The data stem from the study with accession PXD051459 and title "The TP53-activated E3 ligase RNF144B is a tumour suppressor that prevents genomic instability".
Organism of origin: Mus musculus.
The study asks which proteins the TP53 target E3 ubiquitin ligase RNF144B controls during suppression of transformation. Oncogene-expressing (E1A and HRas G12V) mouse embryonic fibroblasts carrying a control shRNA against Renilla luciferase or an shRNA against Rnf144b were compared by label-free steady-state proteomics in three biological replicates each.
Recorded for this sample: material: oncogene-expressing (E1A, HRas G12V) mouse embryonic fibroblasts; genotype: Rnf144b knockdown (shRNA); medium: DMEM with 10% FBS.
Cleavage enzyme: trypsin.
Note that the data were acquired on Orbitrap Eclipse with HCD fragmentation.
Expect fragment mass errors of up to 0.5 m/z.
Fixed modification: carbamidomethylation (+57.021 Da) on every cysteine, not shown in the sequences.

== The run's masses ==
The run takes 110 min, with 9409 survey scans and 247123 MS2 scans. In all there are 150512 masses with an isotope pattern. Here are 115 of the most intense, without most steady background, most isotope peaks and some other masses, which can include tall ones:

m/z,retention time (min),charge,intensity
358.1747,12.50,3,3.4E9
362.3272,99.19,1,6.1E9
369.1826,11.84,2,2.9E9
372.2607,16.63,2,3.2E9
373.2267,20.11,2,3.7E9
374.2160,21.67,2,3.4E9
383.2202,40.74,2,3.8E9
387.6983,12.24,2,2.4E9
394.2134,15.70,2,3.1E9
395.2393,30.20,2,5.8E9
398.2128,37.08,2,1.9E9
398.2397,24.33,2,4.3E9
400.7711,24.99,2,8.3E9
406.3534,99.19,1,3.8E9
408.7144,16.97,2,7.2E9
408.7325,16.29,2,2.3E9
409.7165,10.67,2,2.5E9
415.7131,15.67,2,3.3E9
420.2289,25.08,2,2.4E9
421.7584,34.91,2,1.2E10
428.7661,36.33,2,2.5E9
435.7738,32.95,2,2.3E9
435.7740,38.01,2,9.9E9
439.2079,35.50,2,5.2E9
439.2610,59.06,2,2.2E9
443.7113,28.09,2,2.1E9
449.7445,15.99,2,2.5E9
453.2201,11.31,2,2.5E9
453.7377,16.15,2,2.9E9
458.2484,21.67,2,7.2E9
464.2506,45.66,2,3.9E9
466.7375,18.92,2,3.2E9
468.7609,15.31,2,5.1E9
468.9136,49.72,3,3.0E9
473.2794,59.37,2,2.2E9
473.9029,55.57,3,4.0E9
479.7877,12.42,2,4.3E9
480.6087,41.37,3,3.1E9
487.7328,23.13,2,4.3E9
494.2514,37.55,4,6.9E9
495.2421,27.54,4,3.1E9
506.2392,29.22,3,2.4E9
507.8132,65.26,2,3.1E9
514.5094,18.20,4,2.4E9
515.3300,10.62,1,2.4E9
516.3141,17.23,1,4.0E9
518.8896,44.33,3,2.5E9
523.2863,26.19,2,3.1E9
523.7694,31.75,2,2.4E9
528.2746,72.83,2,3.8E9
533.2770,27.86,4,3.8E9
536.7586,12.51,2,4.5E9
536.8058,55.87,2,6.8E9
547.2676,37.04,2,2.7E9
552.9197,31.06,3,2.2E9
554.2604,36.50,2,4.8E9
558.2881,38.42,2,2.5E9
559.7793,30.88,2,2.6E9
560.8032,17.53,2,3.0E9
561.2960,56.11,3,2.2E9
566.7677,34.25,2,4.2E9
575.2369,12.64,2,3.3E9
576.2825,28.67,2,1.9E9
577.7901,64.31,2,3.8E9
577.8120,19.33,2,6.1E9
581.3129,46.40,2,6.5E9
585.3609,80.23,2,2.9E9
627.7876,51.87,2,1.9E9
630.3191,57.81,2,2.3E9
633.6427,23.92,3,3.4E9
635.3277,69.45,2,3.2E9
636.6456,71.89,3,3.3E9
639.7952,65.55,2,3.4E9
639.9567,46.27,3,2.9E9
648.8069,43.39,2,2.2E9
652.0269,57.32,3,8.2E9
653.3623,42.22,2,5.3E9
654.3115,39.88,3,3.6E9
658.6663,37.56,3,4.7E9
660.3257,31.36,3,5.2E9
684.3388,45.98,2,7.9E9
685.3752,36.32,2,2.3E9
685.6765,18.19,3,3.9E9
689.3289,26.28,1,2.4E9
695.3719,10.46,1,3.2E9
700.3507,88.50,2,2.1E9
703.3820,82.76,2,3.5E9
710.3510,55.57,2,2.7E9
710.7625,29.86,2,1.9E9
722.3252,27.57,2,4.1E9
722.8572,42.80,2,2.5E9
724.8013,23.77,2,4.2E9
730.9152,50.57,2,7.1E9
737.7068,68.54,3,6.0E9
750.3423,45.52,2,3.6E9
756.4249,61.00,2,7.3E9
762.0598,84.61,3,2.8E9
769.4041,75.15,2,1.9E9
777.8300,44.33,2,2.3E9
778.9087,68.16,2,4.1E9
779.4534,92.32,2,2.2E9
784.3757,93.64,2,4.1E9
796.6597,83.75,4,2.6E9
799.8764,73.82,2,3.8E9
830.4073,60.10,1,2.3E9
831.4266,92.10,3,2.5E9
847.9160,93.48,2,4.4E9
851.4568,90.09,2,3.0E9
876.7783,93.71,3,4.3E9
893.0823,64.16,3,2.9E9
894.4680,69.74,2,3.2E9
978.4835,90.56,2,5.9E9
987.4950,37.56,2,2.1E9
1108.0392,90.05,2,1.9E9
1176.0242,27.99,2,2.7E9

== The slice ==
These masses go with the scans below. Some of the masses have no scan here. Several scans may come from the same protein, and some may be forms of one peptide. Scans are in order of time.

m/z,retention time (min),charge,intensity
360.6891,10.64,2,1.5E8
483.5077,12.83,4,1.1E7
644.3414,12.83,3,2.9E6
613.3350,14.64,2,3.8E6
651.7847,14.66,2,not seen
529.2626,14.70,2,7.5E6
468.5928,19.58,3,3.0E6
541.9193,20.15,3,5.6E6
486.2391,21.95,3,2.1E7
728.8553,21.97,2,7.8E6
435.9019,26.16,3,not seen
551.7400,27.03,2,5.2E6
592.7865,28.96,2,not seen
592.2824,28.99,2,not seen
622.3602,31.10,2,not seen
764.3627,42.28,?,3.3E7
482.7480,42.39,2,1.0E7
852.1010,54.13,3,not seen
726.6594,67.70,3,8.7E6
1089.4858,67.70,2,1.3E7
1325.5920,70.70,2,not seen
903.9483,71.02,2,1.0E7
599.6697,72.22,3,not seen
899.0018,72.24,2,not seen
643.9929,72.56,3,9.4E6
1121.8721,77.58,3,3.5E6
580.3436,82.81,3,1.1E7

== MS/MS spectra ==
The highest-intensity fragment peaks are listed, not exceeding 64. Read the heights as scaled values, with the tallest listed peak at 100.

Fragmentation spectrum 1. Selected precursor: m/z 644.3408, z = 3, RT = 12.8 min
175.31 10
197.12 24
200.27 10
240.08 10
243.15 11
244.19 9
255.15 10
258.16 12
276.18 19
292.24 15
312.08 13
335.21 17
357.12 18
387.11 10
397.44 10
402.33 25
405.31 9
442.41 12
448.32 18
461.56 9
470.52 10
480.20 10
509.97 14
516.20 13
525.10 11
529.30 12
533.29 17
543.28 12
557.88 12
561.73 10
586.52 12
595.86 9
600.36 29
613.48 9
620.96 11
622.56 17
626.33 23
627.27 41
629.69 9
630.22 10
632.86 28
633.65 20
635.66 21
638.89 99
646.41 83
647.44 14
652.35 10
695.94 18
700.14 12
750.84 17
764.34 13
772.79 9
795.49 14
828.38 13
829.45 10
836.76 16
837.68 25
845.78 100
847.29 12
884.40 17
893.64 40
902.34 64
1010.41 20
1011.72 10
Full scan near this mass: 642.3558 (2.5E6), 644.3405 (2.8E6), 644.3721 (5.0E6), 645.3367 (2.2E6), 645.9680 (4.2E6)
Peak annotations: 276.18 is y2 +EK, 405.31 is y3 +E, 533.29 is y4 +Q, 646.41 is y5 +I, 1010.41 is y8 +NLH, 845.78 is y14^2+, 902.34 is y15^2+ +L, 461.56 is b8^2+, 700.14 is b12^2+, 828.38 is b14^2+ +QE, 647.44 is y5 isotope
Leading candidate: KLTAQNHQNLHIQEEK
Probability correct: 99%
From: Deoxynucleotidyltransferase terminal-interacting protein 2 (Dnttip2, Q8R2M2)

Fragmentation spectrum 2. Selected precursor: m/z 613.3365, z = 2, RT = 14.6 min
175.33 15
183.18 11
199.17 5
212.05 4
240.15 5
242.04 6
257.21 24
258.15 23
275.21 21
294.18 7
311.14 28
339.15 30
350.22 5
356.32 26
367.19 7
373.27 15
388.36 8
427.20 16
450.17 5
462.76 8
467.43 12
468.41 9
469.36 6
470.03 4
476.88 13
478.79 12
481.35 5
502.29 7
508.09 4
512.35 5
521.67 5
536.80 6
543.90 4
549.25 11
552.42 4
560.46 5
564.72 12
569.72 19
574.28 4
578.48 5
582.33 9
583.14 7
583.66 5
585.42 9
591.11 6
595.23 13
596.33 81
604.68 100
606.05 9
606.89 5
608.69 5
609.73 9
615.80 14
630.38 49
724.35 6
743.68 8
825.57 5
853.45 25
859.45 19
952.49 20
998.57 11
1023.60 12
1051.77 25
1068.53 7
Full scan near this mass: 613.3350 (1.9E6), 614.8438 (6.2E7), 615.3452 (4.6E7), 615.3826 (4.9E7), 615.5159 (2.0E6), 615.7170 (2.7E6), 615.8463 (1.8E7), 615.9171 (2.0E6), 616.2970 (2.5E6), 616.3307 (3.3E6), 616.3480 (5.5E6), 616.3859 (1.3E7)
Peak annotations: 373.27 is y3 +VVR, 502.29 is y4 +E, 630.38 is y5 +Q, 859.45 is y7 +ND, 367.19 is b3 +PLR, 481.35 is b4 +N, 596.33 is b5 +D, 724.35 is b6 +Q, 853.45 is b7 +E, 427.20 is b7^2+, 952.49 is b8 +V, 476.88 is b8^2+, 257.21 is y2-NH3, 356.32 is y3-NH3, 998.57 is y8-NH3, 350.22 is b3-NH3, 183.18 is a2, 339.15 is a3, 1023.60 is a9, 604.68 is precursor-H2O^2+
Leading candidate: PLRNDQEVVR
Probability correct: 99%
From: Nestin (Nes, Q6P5H2)

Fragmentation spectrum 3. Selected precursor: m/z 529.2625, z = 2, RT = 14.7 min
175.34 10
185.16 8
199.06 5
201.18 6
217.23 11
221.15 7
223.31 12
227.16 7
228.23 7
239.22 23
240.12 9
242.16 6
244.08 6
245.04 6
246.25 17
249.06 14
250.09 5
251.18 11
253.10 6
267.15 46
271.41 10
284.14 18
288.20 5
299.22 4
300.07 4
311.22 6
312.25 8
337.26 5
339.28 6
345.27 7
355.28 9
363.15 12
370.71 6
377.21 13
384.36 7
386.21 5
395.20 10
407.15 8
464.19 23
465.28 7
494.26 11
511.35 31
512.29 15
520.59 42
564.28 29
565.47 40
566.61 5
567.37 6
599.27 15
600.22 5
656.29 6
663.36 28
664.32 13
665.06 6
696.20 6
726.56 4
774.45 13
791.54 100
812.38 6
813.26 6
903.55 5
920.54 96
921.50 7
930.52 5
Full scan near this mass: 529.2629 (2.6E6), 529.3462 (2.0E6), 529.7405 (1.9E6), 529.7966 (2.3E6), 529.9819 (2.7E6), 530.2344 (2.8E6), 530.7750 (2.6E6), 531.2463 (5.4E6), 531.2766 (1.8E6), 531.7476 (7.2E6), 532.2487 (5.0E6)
Peak annotations: 175.34 is y1 +R, 246.25 is y2 +A, 564.28 is y5 +GNF, 663.36 is y6 +V, 791.54 is y7 +Q, 920.54 is y8 +E, 267.15 is b2 +HE, 395.20 is b3 +Q, 494.26 is b4 +V, 812.38 is b7 +GNF, 228.23 is y2-H2O, 774.45 is y7-NH3, 903.55 is y8-NH3, 249.06 is b2-H2O, 377.21 is b3-H2O, 239.22 is a2, 520.59 is precursor-H2O^2+, 664.32 is y6 isotope, 921.50 is y8 isotope
Leading candidate: HEQVGNFAR
Probability correct: 99%
From: Elongin-A (Eloa, Q8CB77)

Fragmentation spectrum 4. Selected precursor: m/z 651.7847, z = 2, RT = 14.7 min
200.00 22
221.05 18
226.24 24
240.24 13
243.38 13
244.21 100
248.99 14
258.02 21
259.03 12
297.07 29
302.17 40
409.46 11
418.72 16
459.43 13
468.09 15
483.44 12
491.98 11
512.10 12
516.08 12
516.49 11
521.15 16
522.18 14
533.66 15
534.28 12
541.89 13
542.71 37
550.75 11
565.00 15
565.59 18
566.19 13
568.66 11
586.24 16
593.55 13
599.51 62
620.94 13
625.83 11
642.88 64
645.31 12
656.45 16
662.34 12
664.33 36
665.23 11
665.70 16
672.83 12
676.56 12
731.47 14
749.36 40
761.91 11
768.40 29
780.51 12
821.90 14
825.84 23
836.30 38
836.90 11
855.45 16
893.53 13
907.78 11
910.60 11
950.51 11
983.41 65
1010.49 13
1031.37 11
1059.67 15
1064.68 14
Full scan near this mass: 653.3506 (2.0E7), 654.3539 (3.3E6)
Peak annotations: 662.34 is y5, 749.36 is y6 +S, 836.30 is y7 +S, 418.72 is y7^2+, 983.41 is y8 +F, 542.71 is y9^2+ +T, 586.24 is y10^2+ +S, 645.31 is y5-NH3, 302.17 is b3-H2O, 642.88 is precursor-H2O^2+
Leading candidate: MSTFSSEDDRK
Probability correct: 99%
From: DNA polymerase kappa (Polk, Q9QUG2)

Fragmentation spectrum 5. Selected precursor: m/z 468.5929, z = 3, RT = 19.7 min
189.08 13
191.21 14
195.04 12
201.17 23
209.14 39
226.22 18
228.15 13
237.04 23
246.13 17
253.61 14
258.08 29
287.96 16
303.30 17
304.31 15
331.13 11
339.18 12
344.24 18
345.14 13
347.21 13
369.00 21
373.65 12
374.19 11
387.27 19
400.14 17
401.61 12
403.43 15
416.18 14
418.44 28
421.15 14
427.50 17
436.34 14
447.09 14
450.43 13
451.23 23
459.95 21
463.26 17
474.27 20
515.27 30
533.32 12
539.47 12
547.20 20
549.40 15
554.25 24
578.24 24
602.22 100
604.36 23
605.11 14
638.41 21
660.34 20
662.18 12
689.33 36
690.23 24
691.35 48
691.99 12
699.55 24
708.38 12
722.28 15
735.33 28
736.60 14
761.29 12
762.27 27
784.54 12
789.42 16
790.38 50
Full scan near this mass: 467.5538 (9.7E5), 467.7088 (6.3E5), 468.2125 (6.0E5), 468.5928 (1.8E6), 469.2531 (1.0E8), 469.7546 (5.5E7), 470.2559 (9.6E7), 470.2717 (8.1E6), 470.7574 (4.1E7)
Peak annotations: 303.30 is y2 +RK, 515.27 is y4 +PD, 689.33 is y6 +SS, 539.47 is y9^2+ +FQL, 638.41 is y11^2+ +PT, 226.22 is b2 +KP, 474.27 is b4 +TF, 209.14 is b2-NH3, 401.61 is y7^2+ or b7^2+, 602.22 is y5 or b5
Leading candidate: KPTFQLSSPDRK
Probability correct: 99%
From: Deoxynucleotidyltransferase terminal-interacting protein 2 (Dnttip2, Q8R2M2)

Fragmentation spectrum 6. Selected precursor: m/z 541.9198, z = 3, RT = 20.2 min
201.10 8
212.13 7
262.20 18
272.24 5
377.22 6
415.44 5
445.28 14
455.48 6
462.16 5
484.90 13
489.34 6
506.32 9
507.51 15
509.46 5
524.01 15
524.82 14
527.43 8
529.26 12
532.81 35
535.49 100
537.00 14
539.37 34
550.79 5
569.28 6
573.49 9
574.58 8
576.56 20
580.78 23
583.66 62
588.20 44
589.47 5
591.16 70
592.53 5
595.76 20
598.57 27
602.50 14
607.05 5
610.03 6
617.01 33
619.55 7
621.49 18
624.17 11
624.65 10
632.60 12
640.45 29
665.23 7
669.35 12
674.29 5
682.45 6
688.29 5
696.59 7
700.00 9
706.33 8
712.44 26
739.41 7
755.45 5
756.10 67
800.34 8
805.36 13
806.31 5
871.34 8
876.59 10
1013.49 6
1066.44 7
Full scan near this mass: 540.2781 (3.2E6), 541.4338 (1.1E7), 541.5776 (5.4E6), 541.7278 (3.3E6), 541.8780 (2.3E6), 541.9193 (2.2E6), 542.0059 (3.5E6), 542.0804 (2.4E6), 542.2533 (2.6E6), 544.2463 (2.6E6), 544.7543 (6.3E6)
Peak annotations: 445.28 is y4, 805.36 is y8, 876.59 is y9 +A, 1013.49 is y10 +H, 507.51 is y10^2+, 550.79 is y11^2+ +S, 632.60 is y12^2+ +Y, 712.44 is y13^2+ +C, 756.10 is y14^2+ +S, 201.10 is b2 +IS, 532.81 is b10^2+, 739.41 is b14^2+, 506.32 is b4-H2O, 524.01 is b4 or b10-H2O^2+, 806.31 is y8 isotope
Leading candidate: ISCYSHASSADIGQK
Probability correct: 99%
From: DNA polymerase kappa (Polk, Q9QUG2)

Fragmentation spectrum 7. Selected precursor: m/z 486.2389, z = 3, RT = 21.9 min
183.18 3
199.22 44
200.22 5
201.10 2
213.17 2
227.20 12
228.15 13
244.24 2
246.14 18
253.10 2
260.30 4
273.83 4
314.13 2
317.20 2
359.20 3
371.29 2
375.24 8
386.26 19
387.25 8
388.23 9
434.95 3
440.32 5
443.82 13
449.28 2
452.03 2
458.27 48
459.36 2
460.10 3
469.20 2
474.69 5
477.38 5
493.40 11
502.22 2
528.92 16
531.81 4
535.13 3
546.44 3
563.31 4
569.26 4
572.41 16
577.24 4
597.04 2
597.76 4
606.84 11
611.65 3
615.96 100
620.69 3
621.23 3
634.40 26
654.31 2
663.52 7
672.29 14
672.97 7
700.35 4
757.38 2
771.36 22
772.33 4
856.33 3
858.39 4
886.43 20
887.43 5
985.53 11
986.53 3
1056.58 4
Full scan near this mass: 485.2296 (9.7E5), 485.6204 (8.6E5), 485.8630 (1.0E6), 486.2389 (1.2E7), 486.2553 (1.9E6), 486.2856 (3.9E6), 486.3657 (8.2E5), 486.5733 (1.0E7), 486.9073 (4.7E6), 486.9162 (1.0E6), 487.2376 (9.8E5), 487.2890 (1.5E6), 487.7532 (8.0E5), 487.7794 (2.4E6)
Peak annotations: 246.14 is y2 +AR, 375.24 is y3 +E, 577.24 is y5 +SD, 634.40 is y6 +G, 771.36 is y7 +H, 386.26 is y7^2+, 886.43 is y8 +D, 443.82 is y8^2+, 985.53 is y9 +V, 493.40 is y9^2+, 1056.58 is y10 +A, 528.92 is y10^2+, 572.41 is y11^2+ +S, 615.96 is y12^2+ +S, 672.29 is y13^2+ +L, 227.20 is b2 +LL, 228.15 is y2-H2O, 199.22 is a2, 772.33 is y7 isotope, 887.43 is y8 isotope, 986.53 is y9 isotope
Leading candidate: LLSSAVDHGSDEAR
Probability correct: 99%
From: T-complex protein 1 subunit beta (Cct2, P80314)

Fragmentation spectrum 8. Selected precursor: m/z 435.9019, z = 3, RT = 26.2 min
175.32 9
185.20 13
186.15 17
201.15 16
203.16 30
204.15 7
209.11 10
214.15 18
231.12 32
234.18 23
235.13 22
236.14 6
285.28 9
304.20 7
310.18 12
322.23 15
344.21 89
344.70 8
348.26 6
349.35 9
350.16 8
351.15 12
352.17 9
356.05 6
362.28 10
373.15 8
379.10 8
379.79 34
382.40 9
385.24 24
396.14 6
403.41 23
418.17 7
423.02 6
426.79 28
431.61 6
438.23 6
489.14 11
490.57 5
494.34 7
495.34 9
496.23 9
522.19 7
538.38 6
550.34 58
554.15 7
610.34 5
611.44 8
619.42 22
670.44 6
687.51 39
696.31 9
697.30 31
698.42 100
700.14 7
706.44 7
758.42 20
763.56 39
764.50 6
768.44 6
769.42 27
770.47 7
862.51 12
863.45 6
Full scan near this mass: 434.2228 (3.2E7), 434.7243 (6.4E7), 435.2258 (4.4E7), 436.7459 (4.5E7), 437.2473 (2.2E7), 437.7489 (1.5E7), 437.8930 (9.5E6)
Peak annotations: 385.24 is y3 +PLR, 619.42 is y5 +PH, 310.18 is y5^2+, 706.44 is y6 +S, 763.56 is y7 +G, 382.40 is y7^2+, 862.51 is y8 +V, 489.14 is y9^2+ +N, 538.38 is y10^2+ +V, 231.12 is b2 +TE, 687.51 is b7, 344.21 is b7^2+, 203.16 is a2, 764.50 is y7 isotope, 863.45 is y8 isotope
Leading candidate: TEVNVGSPHPLR
Probability correct: 99%
From: DNA polymerase kappa (Polk, Q9QUG2)

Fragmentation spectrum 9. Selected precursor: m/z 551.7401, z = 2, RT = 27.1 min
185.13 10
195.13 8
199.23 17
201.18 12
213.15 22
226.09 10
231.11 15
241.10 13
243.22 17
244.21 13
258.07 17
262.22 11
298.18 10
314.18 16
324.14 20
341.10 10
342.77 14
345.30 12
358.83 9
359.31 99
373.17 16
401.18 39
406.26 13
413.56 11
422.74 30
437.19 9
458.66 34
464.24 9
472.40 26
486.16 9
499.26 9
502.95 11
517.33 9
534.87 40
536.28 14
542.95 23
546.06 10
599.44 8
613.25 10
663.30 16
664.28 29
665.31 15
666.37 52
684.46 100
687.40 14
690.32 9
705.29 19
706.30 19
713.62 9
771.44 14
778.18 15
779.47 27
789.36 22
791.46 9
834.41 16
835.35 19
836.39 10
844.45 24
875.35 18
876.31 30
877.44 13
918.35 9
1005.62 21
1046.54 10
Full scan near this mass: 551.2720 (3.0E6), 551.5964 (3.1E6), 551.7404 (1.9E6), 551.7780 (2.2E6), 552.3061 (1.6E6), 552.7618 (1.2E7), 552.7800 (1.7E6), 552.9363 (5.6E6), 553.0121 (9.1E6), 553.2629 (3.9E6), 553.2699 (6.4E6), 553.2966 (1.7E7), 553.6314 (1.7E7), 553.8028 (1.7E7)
Peak annotations: 262.22 is y2 +DK, 359.31 is y3 +P, 472.40 is y4 +I, 684.46 is y6 +PD, 342.77 is y6^2+, 844.45 is y7 +C, 422.74 is y7^2+, 241.10 is b2-H2O, 401.18 is b3-H2O, 613.25 is b5-H2O, 231.11 is a2, 542.95 is precursor-H2O^2+
Leading candidate: EECPDIPDK
Probability correct: 98%
From: DNA polymerase kappa (Polk, Q9QUG2)

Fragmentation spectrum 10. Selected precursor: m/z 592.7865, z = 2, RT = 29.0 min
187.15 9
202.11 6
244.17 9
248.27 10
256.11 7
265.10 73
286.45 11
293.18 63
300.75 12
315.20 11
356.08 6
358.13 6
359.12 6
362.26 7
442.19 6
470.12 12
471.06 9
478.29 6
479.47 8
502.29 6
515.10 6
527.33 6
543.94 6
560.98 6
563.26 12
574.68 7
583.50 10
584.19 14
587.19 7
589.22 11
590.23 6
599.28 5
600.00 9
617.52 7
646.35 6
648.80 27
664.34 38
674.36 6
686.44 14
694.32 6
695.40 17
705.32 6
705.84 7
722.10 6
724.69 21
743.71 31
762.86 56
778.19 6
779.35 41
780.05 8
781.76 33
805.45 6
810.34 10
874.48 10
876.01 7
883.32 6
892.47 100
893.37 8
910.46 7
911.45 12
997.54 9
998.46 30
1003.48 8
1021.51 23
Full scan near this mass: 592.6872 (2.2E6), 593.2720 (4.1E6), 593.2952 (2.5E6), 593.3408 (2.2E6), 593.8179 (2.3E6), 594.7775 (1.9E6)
Peak annotations: 478.29 is y4, 694.32 is y6 +SE, 997.54 is y9 +STD, 187.15 is b2 +VS, 589.22 is y5-H2O, 892.47 is b9-H2O or y8-H2O, 583.50 is precursor-H2O^2+
Leading candidate: VSSTDSEGFVR with an M+1 precursor
Probability correct: 55%
From: Up-regulator of cell proliferation (Urgcp, Q5NCI0), if the peptide is right

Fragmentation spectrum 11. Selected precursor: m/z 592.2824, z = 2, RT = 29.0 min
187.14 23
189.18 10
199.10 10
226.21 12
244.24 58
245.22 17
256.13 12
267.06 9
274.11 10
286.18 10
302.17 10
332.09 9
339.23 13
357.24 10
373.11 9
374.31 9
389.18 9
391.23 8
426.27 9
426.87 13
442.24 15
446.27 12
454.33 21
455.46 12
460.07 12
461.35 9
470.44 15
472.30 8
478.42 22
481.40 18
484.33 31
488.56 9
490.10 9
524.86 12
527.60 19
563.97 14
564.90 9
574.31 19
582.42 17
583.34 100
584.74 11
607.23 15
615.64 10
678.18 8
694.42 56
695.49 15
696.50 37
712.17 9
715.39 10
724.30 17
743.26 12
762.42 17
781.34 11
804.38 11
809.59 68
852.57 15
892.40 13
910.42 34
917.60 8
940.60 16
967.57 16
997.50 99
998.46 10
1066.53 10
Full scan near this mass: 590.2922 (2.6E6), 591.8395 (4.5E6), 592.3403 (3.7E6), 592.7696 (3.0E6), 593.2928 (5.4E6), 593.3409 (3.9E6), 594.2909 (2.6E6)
Peak annotations: 478.42 is y4, 607.23 is y5 +E, 694.42 is y6 +S, 809.59 is y7 +D, 910.42 is y8 +T, 997.50 is y9 +S, 187.14 is b2 +VS, 1066.53 is y10-H2O, 256.13 is b3-H2O, 357.24 is b4-H2O, 472.30 is b5-H2O, 892.40 is b9-H2O, 274.11 is b3 or y2, 583.34 is precursor-H2O^2+, 695.49 is y6 isotope, 998.46 is y9 isotope
Leading candidate: VSSTDSEGFVR
Probability correct: 99%
From: Up-regulator of cell proliferation (Urgcp, Q5NCI0)

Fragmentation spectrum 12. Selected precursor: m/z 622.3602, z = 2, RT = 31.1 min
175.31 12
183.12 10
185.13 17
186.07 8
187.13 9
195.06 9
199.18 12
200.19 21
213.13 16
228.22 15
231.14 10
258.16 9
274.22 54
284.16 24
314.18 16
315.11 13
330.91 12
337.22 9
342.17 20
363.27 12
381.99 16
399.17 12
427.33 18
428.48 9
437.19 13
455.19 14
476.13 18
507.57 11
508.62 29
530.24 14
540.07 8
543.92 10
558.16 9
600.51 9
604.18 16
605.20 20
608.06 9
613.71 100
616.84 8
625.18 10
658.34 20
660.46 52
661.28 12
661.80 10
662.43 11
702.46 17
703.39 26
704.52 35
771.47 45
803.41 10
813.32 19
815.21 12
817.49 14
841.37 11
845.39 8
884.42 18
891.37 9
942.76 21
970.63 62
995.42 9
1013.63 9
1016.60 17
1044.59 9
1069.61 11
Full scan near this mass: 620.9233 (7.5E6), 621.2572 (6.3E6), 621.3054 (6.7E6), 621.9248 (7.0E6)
Peak annotations: 274.22 is y2 +VR, 704.52 is y6, 803.41 is y7 +V, 1016.60 is y9 +NV, 228.22 is b2 +RA, 342.17 is b3 +N, 970.63 is b9, 1069.61 is b10 +V, 200.19 is a2, 314.18 is a3, 613.71 is precursor-H2O^2+
Leading candidate: RANVVSLTEVR
Probability correct: 99%
From: Deoxynucleotidyltransferase terminal-interacting protein 2 (Dnttip2, Q8R2M2)

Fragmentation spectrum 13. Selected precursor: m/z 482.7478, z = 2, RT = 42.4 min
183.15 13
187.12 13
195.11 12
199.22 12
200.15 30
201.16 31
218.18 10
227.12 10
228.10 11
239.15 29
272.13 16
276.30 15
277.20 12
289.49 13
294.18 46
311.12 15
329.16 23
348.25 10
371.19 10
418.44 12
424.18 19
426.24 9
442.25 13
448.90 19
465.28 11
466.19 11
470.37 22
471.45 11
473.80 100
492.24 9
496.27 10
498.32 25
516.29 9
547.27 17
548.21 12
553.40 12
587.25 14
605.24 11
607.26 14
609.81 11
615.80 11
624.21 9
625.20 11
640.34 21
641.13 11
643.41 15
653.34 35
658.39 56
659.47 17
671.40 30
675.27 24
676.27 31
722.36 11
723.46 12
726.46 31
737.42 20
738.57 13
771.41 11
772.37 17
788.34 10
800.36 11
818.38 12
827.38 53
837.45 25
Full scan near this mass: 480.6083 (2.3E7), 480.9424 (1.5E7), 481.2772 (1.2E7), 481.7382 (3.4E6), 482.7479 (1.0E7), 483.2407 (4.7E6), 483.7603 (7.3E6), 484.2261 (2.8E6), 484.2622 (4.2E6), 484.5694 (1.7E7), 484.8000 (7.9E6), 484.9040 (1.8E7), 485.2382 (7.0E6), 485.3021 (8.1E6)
Peak annotations: 294.18 is y2 +FK, 498.32 is y4 +GF, 726.46 is y6 +LD, 827.38 is y7 +T, 239.15 is b2 +HT, 671.40 is b6, 818.38 is b7 +F, 653.34 is b6-H2O, 800.36 is b7-H2O, 473.80 is precursor-H2O^2+
Leading candidate: HTLDGFFK
Probability correct: 95%
From: DNA polymerase kappa (Polk, Q9QUG2)

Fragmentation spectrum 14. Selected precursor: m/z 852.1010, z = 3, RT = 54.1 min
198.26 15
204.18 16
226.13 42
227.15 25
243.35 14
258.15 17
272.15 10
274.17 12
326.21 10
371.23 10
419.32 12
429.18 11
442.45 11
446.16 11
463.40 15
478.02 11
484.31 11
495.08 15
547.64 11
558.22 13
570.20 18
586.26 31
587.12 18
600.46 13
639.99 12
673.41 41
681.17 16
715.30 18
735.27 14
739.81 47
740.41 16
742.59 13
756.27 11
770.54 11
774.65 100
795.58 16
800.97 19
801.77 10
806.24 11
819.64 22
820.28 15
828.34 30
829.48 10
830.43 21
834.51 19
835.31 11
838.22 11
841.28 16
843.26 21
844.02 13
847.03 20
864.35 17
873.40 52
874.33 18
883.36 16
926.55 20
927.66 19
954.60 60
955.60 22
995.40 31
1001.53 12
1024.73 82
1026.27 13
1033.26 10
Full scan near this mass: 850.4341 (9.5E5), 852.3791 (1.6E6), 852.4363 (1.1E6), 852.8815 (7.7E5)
Peak annotations: 274.17 is y2 +VR, 586.26 is y5 +PQS, 673.41 is y6 +S, 774.65 is y7 +T, 873.40 is y8 +V, 1001.53 is y9 +Q, 800.97 is y14^2+, 883.36 is b9, 442.45 is b9^2+, 954.60 is b10 +A, 478.02 is b10^2+, 1024.73 is b20-H2O^2+, 874.33 is y8 isotope, 955.60 is b10 isotope
Leading candidate: LSRPGMALGAPEVCNQVTSPQSVR
Probability correct: 99%
From: R3H domain-containing protein 2 (R3hdm2, Q80TM6)

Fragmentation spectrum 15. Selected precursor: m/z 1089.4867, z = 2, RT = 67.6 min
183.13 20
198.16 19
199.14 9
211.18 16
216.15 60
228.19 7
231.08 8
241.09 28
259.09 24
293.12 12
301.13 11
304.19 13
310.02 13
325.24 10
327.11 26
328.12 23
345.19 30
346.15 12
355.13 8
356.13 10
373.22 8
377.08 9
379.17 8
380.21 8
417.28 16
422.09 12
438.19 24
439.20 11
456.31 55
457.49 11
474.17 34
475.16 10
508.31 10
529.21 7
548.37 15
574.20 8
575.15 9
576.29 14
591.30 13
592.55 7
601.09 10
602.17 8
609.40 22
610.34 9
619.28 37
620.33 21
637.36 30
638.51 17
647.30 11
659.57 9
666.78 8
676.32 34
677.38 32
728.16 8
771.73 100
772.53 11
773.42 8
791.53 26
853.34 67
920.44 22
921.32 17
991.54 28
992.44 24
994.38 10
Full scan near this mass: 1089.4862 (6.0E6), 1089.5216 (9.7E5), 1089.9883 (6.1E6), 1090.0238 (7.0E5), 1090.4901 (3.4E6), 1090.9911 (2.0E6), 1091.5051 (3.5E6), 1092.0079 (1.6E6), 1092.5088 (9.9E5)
Peak annotations: 304.19 is y2 +ER, 417.28 is y3 +L, 548.37 is y4 +M, 676.32 is y5 +Q, 791.53 is y6 +D, 920.44 is y7 +E, 991.54 is y8 +A, 771.73 is y14^2+, 853.34 is y15^2+ +Y, 259.09 is b2 +EE, 346.15 is b3 +S, 474.17 is b4 +Q, 637.36 is b5 +Y, 241.09 is b2-H2O, 456.31 is b4-H2O, 619.28 is b5-H2O, 231.08 is a2, 609.40 is y10^2+ or a5, 457.49 is b4-H2O isotope, 475.16 is b4 isotope, 921.32 is y7 isotope
Leading candidate: EESQYPLGGPEAEDQMLER
Probability correct: 99%
From: Nestin (Nes, Q6P5H2)

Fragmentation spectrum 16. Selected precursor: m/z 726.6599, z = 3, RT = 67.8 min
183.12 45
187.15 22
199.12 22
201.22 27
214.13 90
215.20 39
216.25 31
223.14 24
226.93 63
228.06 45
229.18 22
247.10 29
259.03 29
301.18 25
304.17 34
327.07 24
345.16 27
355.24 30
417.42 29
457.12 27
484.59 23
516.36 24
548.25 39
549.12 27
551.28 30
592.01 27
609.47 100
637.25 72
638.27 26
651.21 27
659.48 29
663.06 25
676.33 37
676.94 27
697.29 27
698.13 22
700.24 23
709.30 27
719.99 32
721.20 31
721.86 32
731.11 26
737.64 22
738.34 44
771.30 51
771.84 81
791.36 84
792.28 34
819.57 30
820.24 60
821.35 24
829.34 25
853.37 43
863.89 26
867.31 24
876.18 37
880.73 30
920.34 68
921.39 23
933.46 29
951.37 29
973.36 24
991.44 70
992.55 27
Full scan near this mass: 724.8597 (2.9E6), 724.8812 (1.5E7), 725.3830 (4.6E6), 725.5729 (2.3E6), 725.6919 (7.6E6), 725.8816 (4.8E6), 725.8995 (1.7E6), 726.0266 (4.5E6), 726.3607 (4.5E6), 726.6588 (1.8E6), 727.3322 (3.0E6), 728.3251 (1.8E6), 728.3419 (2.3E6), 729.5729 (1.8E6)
The same neutral mass as scan 15, in a different charge state and at about the same time. Shared peaks include that scan's y2, y4, y5, y6, y7, y8, y14^2+ and y15^2+.
Peak annotations: 304.17 is y2 +ER, 548.25 is y4 +ML, 676.33 is y5 +Q, 791.36 is y6 +D, 920.34 is y7 +E, 991.44 is y8 +A, 609.47 is y10^2+ +PE, 771.84 is y14^2+, 853.37 is y15^2+ +Y, 259.03 is b2 +EE, 637.25 is b5 +SQY, 457.12 is b4-NH3, 829.34 is b7-H2O, 638.27 is b5 isotope, 792.28 is y6 isotope, 921.39 is y7 isotope, 992.55 is y8 isotope
Leading candidate: EESQYPLGGPEAEDQMLER
Probability correct: 99%
From: Nestin (Nes, Q6P5H2)

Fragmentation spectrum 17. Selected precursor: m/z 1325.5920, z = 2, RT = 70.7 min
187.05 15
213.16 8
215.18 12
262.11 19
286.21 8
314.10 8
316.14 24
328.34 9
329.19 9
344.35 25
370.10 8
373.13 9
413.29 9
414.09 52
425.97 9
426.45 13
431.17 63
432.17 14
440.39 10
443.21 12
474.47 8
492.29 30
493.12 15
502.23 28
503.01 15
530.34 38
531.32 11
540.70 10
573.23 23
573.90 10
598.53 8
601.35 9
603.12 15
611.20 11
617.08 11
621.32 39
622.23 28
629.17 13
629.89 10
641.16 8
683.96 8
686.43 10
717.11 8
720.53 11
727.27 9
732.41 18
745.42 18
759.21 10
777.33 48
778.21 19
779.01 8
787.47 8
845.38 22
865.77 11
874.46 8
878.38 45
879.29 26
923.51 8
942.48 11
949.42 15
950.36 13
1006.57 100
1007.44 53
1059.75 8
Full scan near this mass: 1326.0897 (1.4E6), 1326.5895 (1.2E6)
Peak annotations: 262.11 is y2 +DK, 492.29 is y4 +TE, 621.32 is y5 +E, 777.33 is y7 +GV, 878.38 is y8 +T, 949.42 is y9 +A, 1006.57 is y10 +G, 316.14 is b2 +WE, 431.17 is b3 +D, 530.34 is b4 +V, 629.17 is b5 +V, 611.20 is b5-H2O, 502.23 is a4, 601.35 is a5, 845.38 is a7, 432.17 is b3 isotope, 531.32 is b4 isotope, 778.21 is y7 isotope, 879.29 is y8 isotope, 1007.44 is y10 isotope
Leading candidate: WEDVVEDGEGQEASLGATGVETEDK
Probability correct: 99%
From: Nestin (Nes, Q6P5H2)

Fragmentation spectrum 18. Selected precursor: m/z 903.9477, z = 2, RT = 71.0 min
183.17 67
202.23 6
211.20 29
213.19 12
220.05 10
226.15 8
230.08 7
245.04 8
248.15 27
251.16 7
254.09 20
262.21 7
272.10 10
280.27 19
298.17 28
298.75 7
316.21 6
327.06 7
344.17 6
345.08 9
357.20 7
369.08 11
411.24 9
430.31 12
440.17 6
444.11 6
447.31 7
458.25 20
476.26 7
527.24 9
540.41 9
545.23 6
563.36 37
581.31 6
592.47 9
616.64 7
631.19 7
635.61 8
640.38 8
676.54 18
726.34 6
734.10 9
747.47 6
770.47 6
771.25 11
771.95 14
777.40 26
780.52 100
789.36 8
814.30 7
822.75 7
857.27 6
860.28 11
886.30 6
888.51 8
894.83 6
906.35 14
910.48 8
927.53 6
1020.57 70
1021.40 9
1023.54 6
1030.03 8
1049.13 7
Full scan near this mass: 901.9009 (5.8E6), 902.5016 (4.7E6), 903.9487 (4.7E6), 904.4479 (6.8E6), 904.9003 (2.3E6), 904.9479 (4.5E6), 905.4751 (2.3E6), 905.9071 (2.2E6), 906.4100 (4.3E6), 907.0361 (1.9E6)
Peak annotations: 262.21 is y2 +SR, 476.26 is y4 +TL, 563.36 is y5 +S, 676.54 is y6 +I, 777.40 is y7 +T, 906.35 is y8 +E, 1020.57 is y9 +N, 780.52 is y14^2+, 248.15 is b2 +SC, 345.08 is b3 +P, 458.25 is b4 +I, 545.23 is b5 +S, 357.20 is y3-H2O, 888.51 is y8-H2O, 230.08 is b2-H2O, 327.06 is b3-H2O, 440.17 is b4-H2O, 527.24 is b5-H2O, 640.38 is b6-H2O, 220.05 is a2, 430.31 is a4, 1021.40 is y9 isotope
Leading candidate: SCPISLENETISTLSR
Probability correct: 99%
From: DNA polymerase kappa (Polk, Q9QUG2)

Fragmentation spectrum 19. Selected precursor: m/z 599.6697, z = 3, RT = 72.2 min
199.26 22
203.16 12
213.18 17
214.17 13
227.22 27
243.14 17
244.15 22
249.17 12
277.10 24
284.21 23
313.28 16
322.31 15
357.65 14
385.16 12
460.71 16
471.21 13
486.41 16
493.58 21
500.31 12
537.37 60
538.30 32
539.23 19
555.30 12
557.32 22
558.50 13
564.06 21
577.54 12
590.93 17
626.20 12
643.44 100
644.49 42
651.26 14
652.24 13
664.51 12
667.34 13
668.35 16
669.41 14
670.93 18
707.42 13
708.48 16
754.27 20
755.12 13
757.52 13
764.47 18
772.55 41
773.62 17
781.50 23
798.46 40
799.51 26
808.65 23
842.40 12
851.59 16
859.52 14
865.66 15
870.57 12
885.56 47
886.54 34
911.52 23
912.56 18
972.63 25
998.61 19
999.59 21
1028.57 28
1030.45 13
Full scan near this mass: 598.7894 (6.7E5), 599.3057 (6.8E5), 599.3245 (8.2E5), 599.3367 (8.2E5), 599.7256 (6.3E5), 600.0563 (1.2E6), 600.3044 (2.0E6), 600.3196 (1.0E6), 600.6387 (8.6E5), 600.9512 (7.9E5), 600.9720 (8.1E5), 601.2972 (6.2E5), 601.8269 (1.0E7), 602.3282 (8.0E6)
Peak annotations: 643.44 is y6, 322.31 is y6^2+, 772.55 is y7 +E, 885.56 is y8 +L, 998.61 is y9 +I, 564.06 is y10^2+ +Q, 557.32 is b6, 798.46 is b8 +LQ, 911.52 is b9 +I, 577.54 is b11^2+ +LE, 313.28 is y3-H2O, 644.49 is y6 isotope, 773.62 is y7 isotope, 799.51 is b8 isotope
Leading candidate: TAGQQALQILEPSQALK with an M+1 precursor
Probability correct: 90%
From: DNA polymerase kappa (Polk, Q9QUG2)

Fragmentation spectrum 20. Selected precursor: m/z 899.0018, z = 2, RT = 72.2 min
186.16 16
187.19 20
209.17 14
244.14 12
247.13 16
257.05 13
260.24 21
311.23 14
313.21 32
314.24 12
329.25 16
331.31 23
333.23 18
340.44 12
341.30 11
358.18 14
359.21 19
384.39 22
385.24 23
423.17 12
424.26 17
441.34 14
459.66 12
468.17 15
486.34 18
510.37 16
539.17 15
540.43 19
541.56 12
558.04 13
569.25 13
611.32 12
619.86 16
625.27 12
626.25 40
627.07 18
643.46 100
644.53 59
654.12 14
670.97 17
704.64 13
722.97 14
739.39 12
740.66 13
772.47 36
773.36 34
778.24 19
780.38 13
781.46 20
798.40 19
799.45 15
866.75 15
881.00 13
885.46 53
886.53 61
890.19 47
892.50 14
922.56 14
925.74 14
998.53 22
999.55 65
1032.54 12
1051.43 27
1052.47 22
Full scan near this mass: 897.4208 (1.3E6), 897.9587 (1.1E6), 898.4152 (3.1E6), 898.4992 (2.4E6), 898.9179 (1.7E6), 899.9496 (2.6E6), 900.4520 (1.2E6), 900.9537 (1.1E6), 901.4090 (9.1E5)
Peak annotations: 260.24 is y2 +LK, 331.31 is y3 +A, 643.46 is y6 +PSQ, 772.47 is y7 +E, 885.46 is y8 +L, 998.53 is y9 +I, 358.18 is b4, 486.34 is b5 +Q, 798.40 is b8 +ALQ, 313.21 is y3-H2O, 441.34 is y4-H2O, 468.17 is b5-H2O, 780.38 is b8-H2O, 781.46 is b8-NH3
Leading candidate: TAGQQALQILEPSQALK with an M+1 precursor
Probability correct: 99%
From: DNA polymerase kappa (Polk, Q9QUG2)

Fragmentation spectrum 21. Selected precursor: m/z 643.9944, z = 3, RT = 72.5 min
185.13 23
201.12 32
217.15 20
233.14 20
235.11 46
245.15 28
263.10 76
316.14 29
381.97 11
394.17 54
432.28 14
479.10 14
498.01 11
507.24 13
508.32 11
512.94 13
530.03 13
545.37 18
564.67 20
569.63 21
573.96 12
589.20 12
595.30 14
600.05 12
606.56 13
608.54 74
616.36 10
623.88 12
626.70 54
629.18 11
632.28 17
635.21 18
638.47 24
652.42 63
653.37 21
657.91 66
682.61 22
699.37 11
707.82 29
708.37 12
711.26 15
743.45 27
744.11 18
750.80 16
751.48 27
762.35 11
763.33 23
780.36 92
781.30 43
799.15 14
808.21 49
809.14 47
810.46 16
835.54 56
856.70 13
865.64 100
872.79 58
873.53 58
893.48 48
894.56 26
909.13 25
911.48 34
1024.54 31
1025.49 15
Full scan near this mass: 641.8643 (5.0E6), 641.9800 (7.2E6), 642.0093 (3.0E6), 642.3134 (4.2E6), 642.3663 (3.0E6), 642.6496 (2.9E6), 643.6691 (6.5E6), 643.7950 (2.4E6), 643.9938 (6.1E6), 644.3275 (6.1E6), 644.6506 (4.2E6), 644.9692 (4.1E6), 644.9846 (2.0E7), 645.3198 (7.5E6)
Peak annotations: 432.28 is y3 +QER, 545.37 is y4 +L, 810.46 is y6 +QH, 911.48 is y7 +T, 1024.54 is y8 +I, 512.94 is y8^2+, 626.70 is y10^2+ +LN, 707.82 is y11^2+ +Y, 743.45 is y12^2+ +A, 808.21 is y13^2+ +E, 865.64 is y14^2+ +D, 201.12 is b2 +SL, 316.14 is b3 +D, 1025.49 is y8 isotope
Leading candidate: SLDEAYLNITQHLQER
Probability correct: 99%
From: DNA polymerase kappa (Polk, Q9QUG2)

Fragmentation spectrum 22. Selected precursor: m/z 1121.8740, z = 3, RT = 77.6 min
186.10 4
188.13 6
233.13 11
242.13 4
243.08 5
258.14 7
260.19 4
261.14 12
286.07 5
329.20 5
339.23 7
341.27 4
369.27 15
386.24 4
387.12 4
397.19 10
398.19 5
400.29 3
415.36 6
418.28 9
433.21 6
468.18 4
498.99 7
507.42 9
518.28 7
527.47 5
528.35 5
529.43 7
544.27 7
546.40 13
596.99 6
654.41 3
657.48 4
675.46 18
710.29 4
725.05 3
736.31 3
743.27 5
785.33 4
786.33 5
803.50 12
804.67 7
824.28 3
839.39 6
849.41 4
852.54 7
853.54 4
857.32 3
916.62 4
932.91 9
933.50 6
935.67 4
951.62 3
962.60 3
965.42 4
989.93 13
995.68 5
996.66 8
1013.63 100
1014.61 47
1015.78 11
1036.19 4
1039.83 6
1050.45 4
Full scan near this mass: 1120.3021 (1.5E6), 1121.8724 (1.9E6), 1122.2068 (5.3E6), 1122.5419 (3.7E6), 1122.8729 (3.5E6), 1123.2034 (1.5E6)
Peak annotations: 260.19 is y2 +LK, 418.28 is y4 +GT, 546.40 is y5 +Q, 675.46 is y6 +E, 803.50 is y7 +Q, 916.62 is y8 +L, 1013.63 is y9 +P, 507.42 is y9^2+, 932.91 is y17^2+, 989.93 is y18^2+ +L, 261.14 is b2 +ME, 433.21 is b4 +N(deam)G, 400.29 is y4-H2O, 233.13 is a2, 804.67 is y7 isotope, 1014.61 is y9 isotope
Leading candidate: MEN(deam)GLEQAEGQVVLHGDEDQGIPLQEQGTLK
Probability correct: 70%
From: Nestin (Nes, Q6P5H2), if the peptide is right

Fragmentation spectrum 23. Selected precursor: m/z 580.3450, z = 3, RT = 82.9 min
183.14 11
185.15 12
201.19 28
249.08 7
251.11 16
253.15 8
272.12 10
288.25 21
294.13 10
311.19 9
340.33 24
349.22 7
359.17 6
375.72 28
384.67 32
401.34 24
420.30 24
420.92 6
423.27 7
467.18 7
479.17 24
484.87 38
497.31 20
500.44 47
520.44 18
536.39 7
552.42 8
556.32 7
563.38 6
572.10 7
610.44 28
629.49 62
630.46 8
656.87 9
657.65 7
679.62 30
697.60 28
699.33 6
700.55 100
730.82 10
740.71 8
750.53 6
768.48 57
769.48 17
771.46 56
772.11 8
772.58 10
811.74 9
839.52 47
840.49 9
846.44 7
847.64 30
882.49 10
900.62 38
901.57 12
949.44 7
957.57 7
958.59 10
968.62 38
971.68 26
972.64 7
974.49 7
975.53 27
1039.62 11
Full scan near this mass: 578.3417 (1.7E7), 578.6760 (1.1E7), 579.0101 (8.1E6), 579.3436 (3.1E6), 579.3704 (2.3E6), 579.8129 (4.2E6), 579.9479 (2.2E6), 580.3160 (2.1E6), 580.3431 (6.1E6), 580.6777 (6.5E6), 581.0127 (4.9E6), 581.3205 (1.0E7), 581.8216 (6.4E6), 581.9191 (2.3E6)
Peak annotations: 288.25 is y2 +LR, 401.34 is y3 +I, 201.19 is y3^2+, 500.44 is y4 +V, 629.49 is y5 +E, 700.55 is y6 +A, 771.46 is y7 +A, 900.62 is y8 +E, 971.68 is y9 +A, 497.31 is b4, 610.44 is b5 +L, 697.60 is b6 +S, 349.22 is b6^2+, 768.48 is b7 +A, 384.67 is b7^2+, 839.52 is b8 +A, 420.30 is b8^2+, 968.62 is b9 +E, 484.87 is b9^2+, 1039.62 is b10 +A, 520.44 is b10^2+, 679.62 is b6-H2O, 750.53 is b7-H2O, 630.46 is y5 isotope, 769.48 is b7 isotope, 840.49 is b8 isotope, 901.57 is y8 isotope, 972.64 is y9 isotope
Leading candidate: RQVLLSAAEAAEVILR
Probability correct: 99%
From: T-complex protein 1 subunit beta (Cct2, P80314)

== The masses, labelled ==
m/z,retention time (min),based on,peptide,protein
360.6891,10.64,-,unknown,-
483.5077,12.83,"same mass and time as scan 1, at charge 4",KLTAQNHQNLHIQEEK,Dnttip2
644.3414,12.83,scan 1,KLTAQNHQNLHIQEEK,Dnttip2
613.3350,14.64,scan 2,PLRNDQEVVR,Nes
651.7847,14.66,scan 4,MSTFSSEDDRK,Polk
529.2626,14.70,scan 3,HEQVGNFAR,Eloa
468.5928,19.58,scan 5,KPTFQLSSPDRK,Dnttip2
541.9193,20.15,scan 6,ISCYSHASSADIGQK,Polk
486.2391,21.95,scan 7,LLSSAVDHGSDEAR,Cct2
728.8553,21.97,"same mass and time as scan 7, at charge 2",LLSSAVDHGSDEAR,Cct2
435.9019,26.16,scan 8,TEVNVGSPHPLR,Polk
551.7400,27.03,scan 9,EECPDIPDK,Polk
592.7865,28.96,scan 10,VSSTDSEGFVR with an M+1 precursor (uncertain),"Urgcp, if the peptide is right"
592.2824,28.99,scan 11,VSSTDSEGFVR,Urgcp
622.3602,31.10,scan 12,RANVVSLTEVR,Dnttip2
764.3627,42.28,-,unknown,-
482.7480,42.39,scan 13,HTLDGFFK,Polk
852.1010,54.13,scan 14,LSRPGMALGAPEVCNQVTSPQSVR,R3hdm2
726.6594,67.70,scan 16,EESQYPLGGPEAEDQMLER,Nes
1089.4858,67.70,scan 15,EESQYPLGGPEAEDQMLER,Nes
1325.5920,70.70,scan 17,WEDVVEDGEGQEASLGATGVETEDK,Nes
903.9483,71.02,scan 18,SCPISLENETISTLSR,Polk
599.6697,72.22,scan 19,TAGQQALQILEPSQALK with an M+1 precursor,Polk
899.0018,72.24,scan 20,TAGQQALQILEPSQALK with an M+1 precursor,Polk
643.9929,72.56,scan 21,SLDEAYLNITQHLQER,Polk
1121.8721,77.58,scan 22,MEN(deam)GLEQAEGQVVLHGDEDQGIPLQEQGTLK (uncertain),"Nes, if the peptide is right"
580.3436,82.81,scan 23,RQVLLSAAEAAEVILR,Cct2

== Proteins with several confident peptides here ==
- Scans 1, 5 and 12: 3 peptides of Deoxynucleotidyltransferase terminal-interacting protein 2 (Dnttip2, Q8R2M2). These scans cover residues 268-294 and 346-357 of its 758 residues.
- Scans 2, 15, 16 and 17: 3 peptides of Nestin (Nes, Q6P5H2). These scans cover residues 658-676, 1074-1083 and 1233-1257 of its 1864 residues. Scan 22 may belong here too.
- Scans 4, 6, 8, 9, 13, 18, 19, 20 and 21: 8 peptides of DNA polymerase kappa (Polk, Q9QUG2). These scans cover residues 195-210, 493-504, 512-522, 586-602, 656-670, 721-745 and 845-852 of its 852 residues.
- Scans 7 and 23: 2 peptides of T-complex protein 1 subunit beta (Cct2, P80314). These scans cover residues 141-154 and 501-516 of its 535 residues.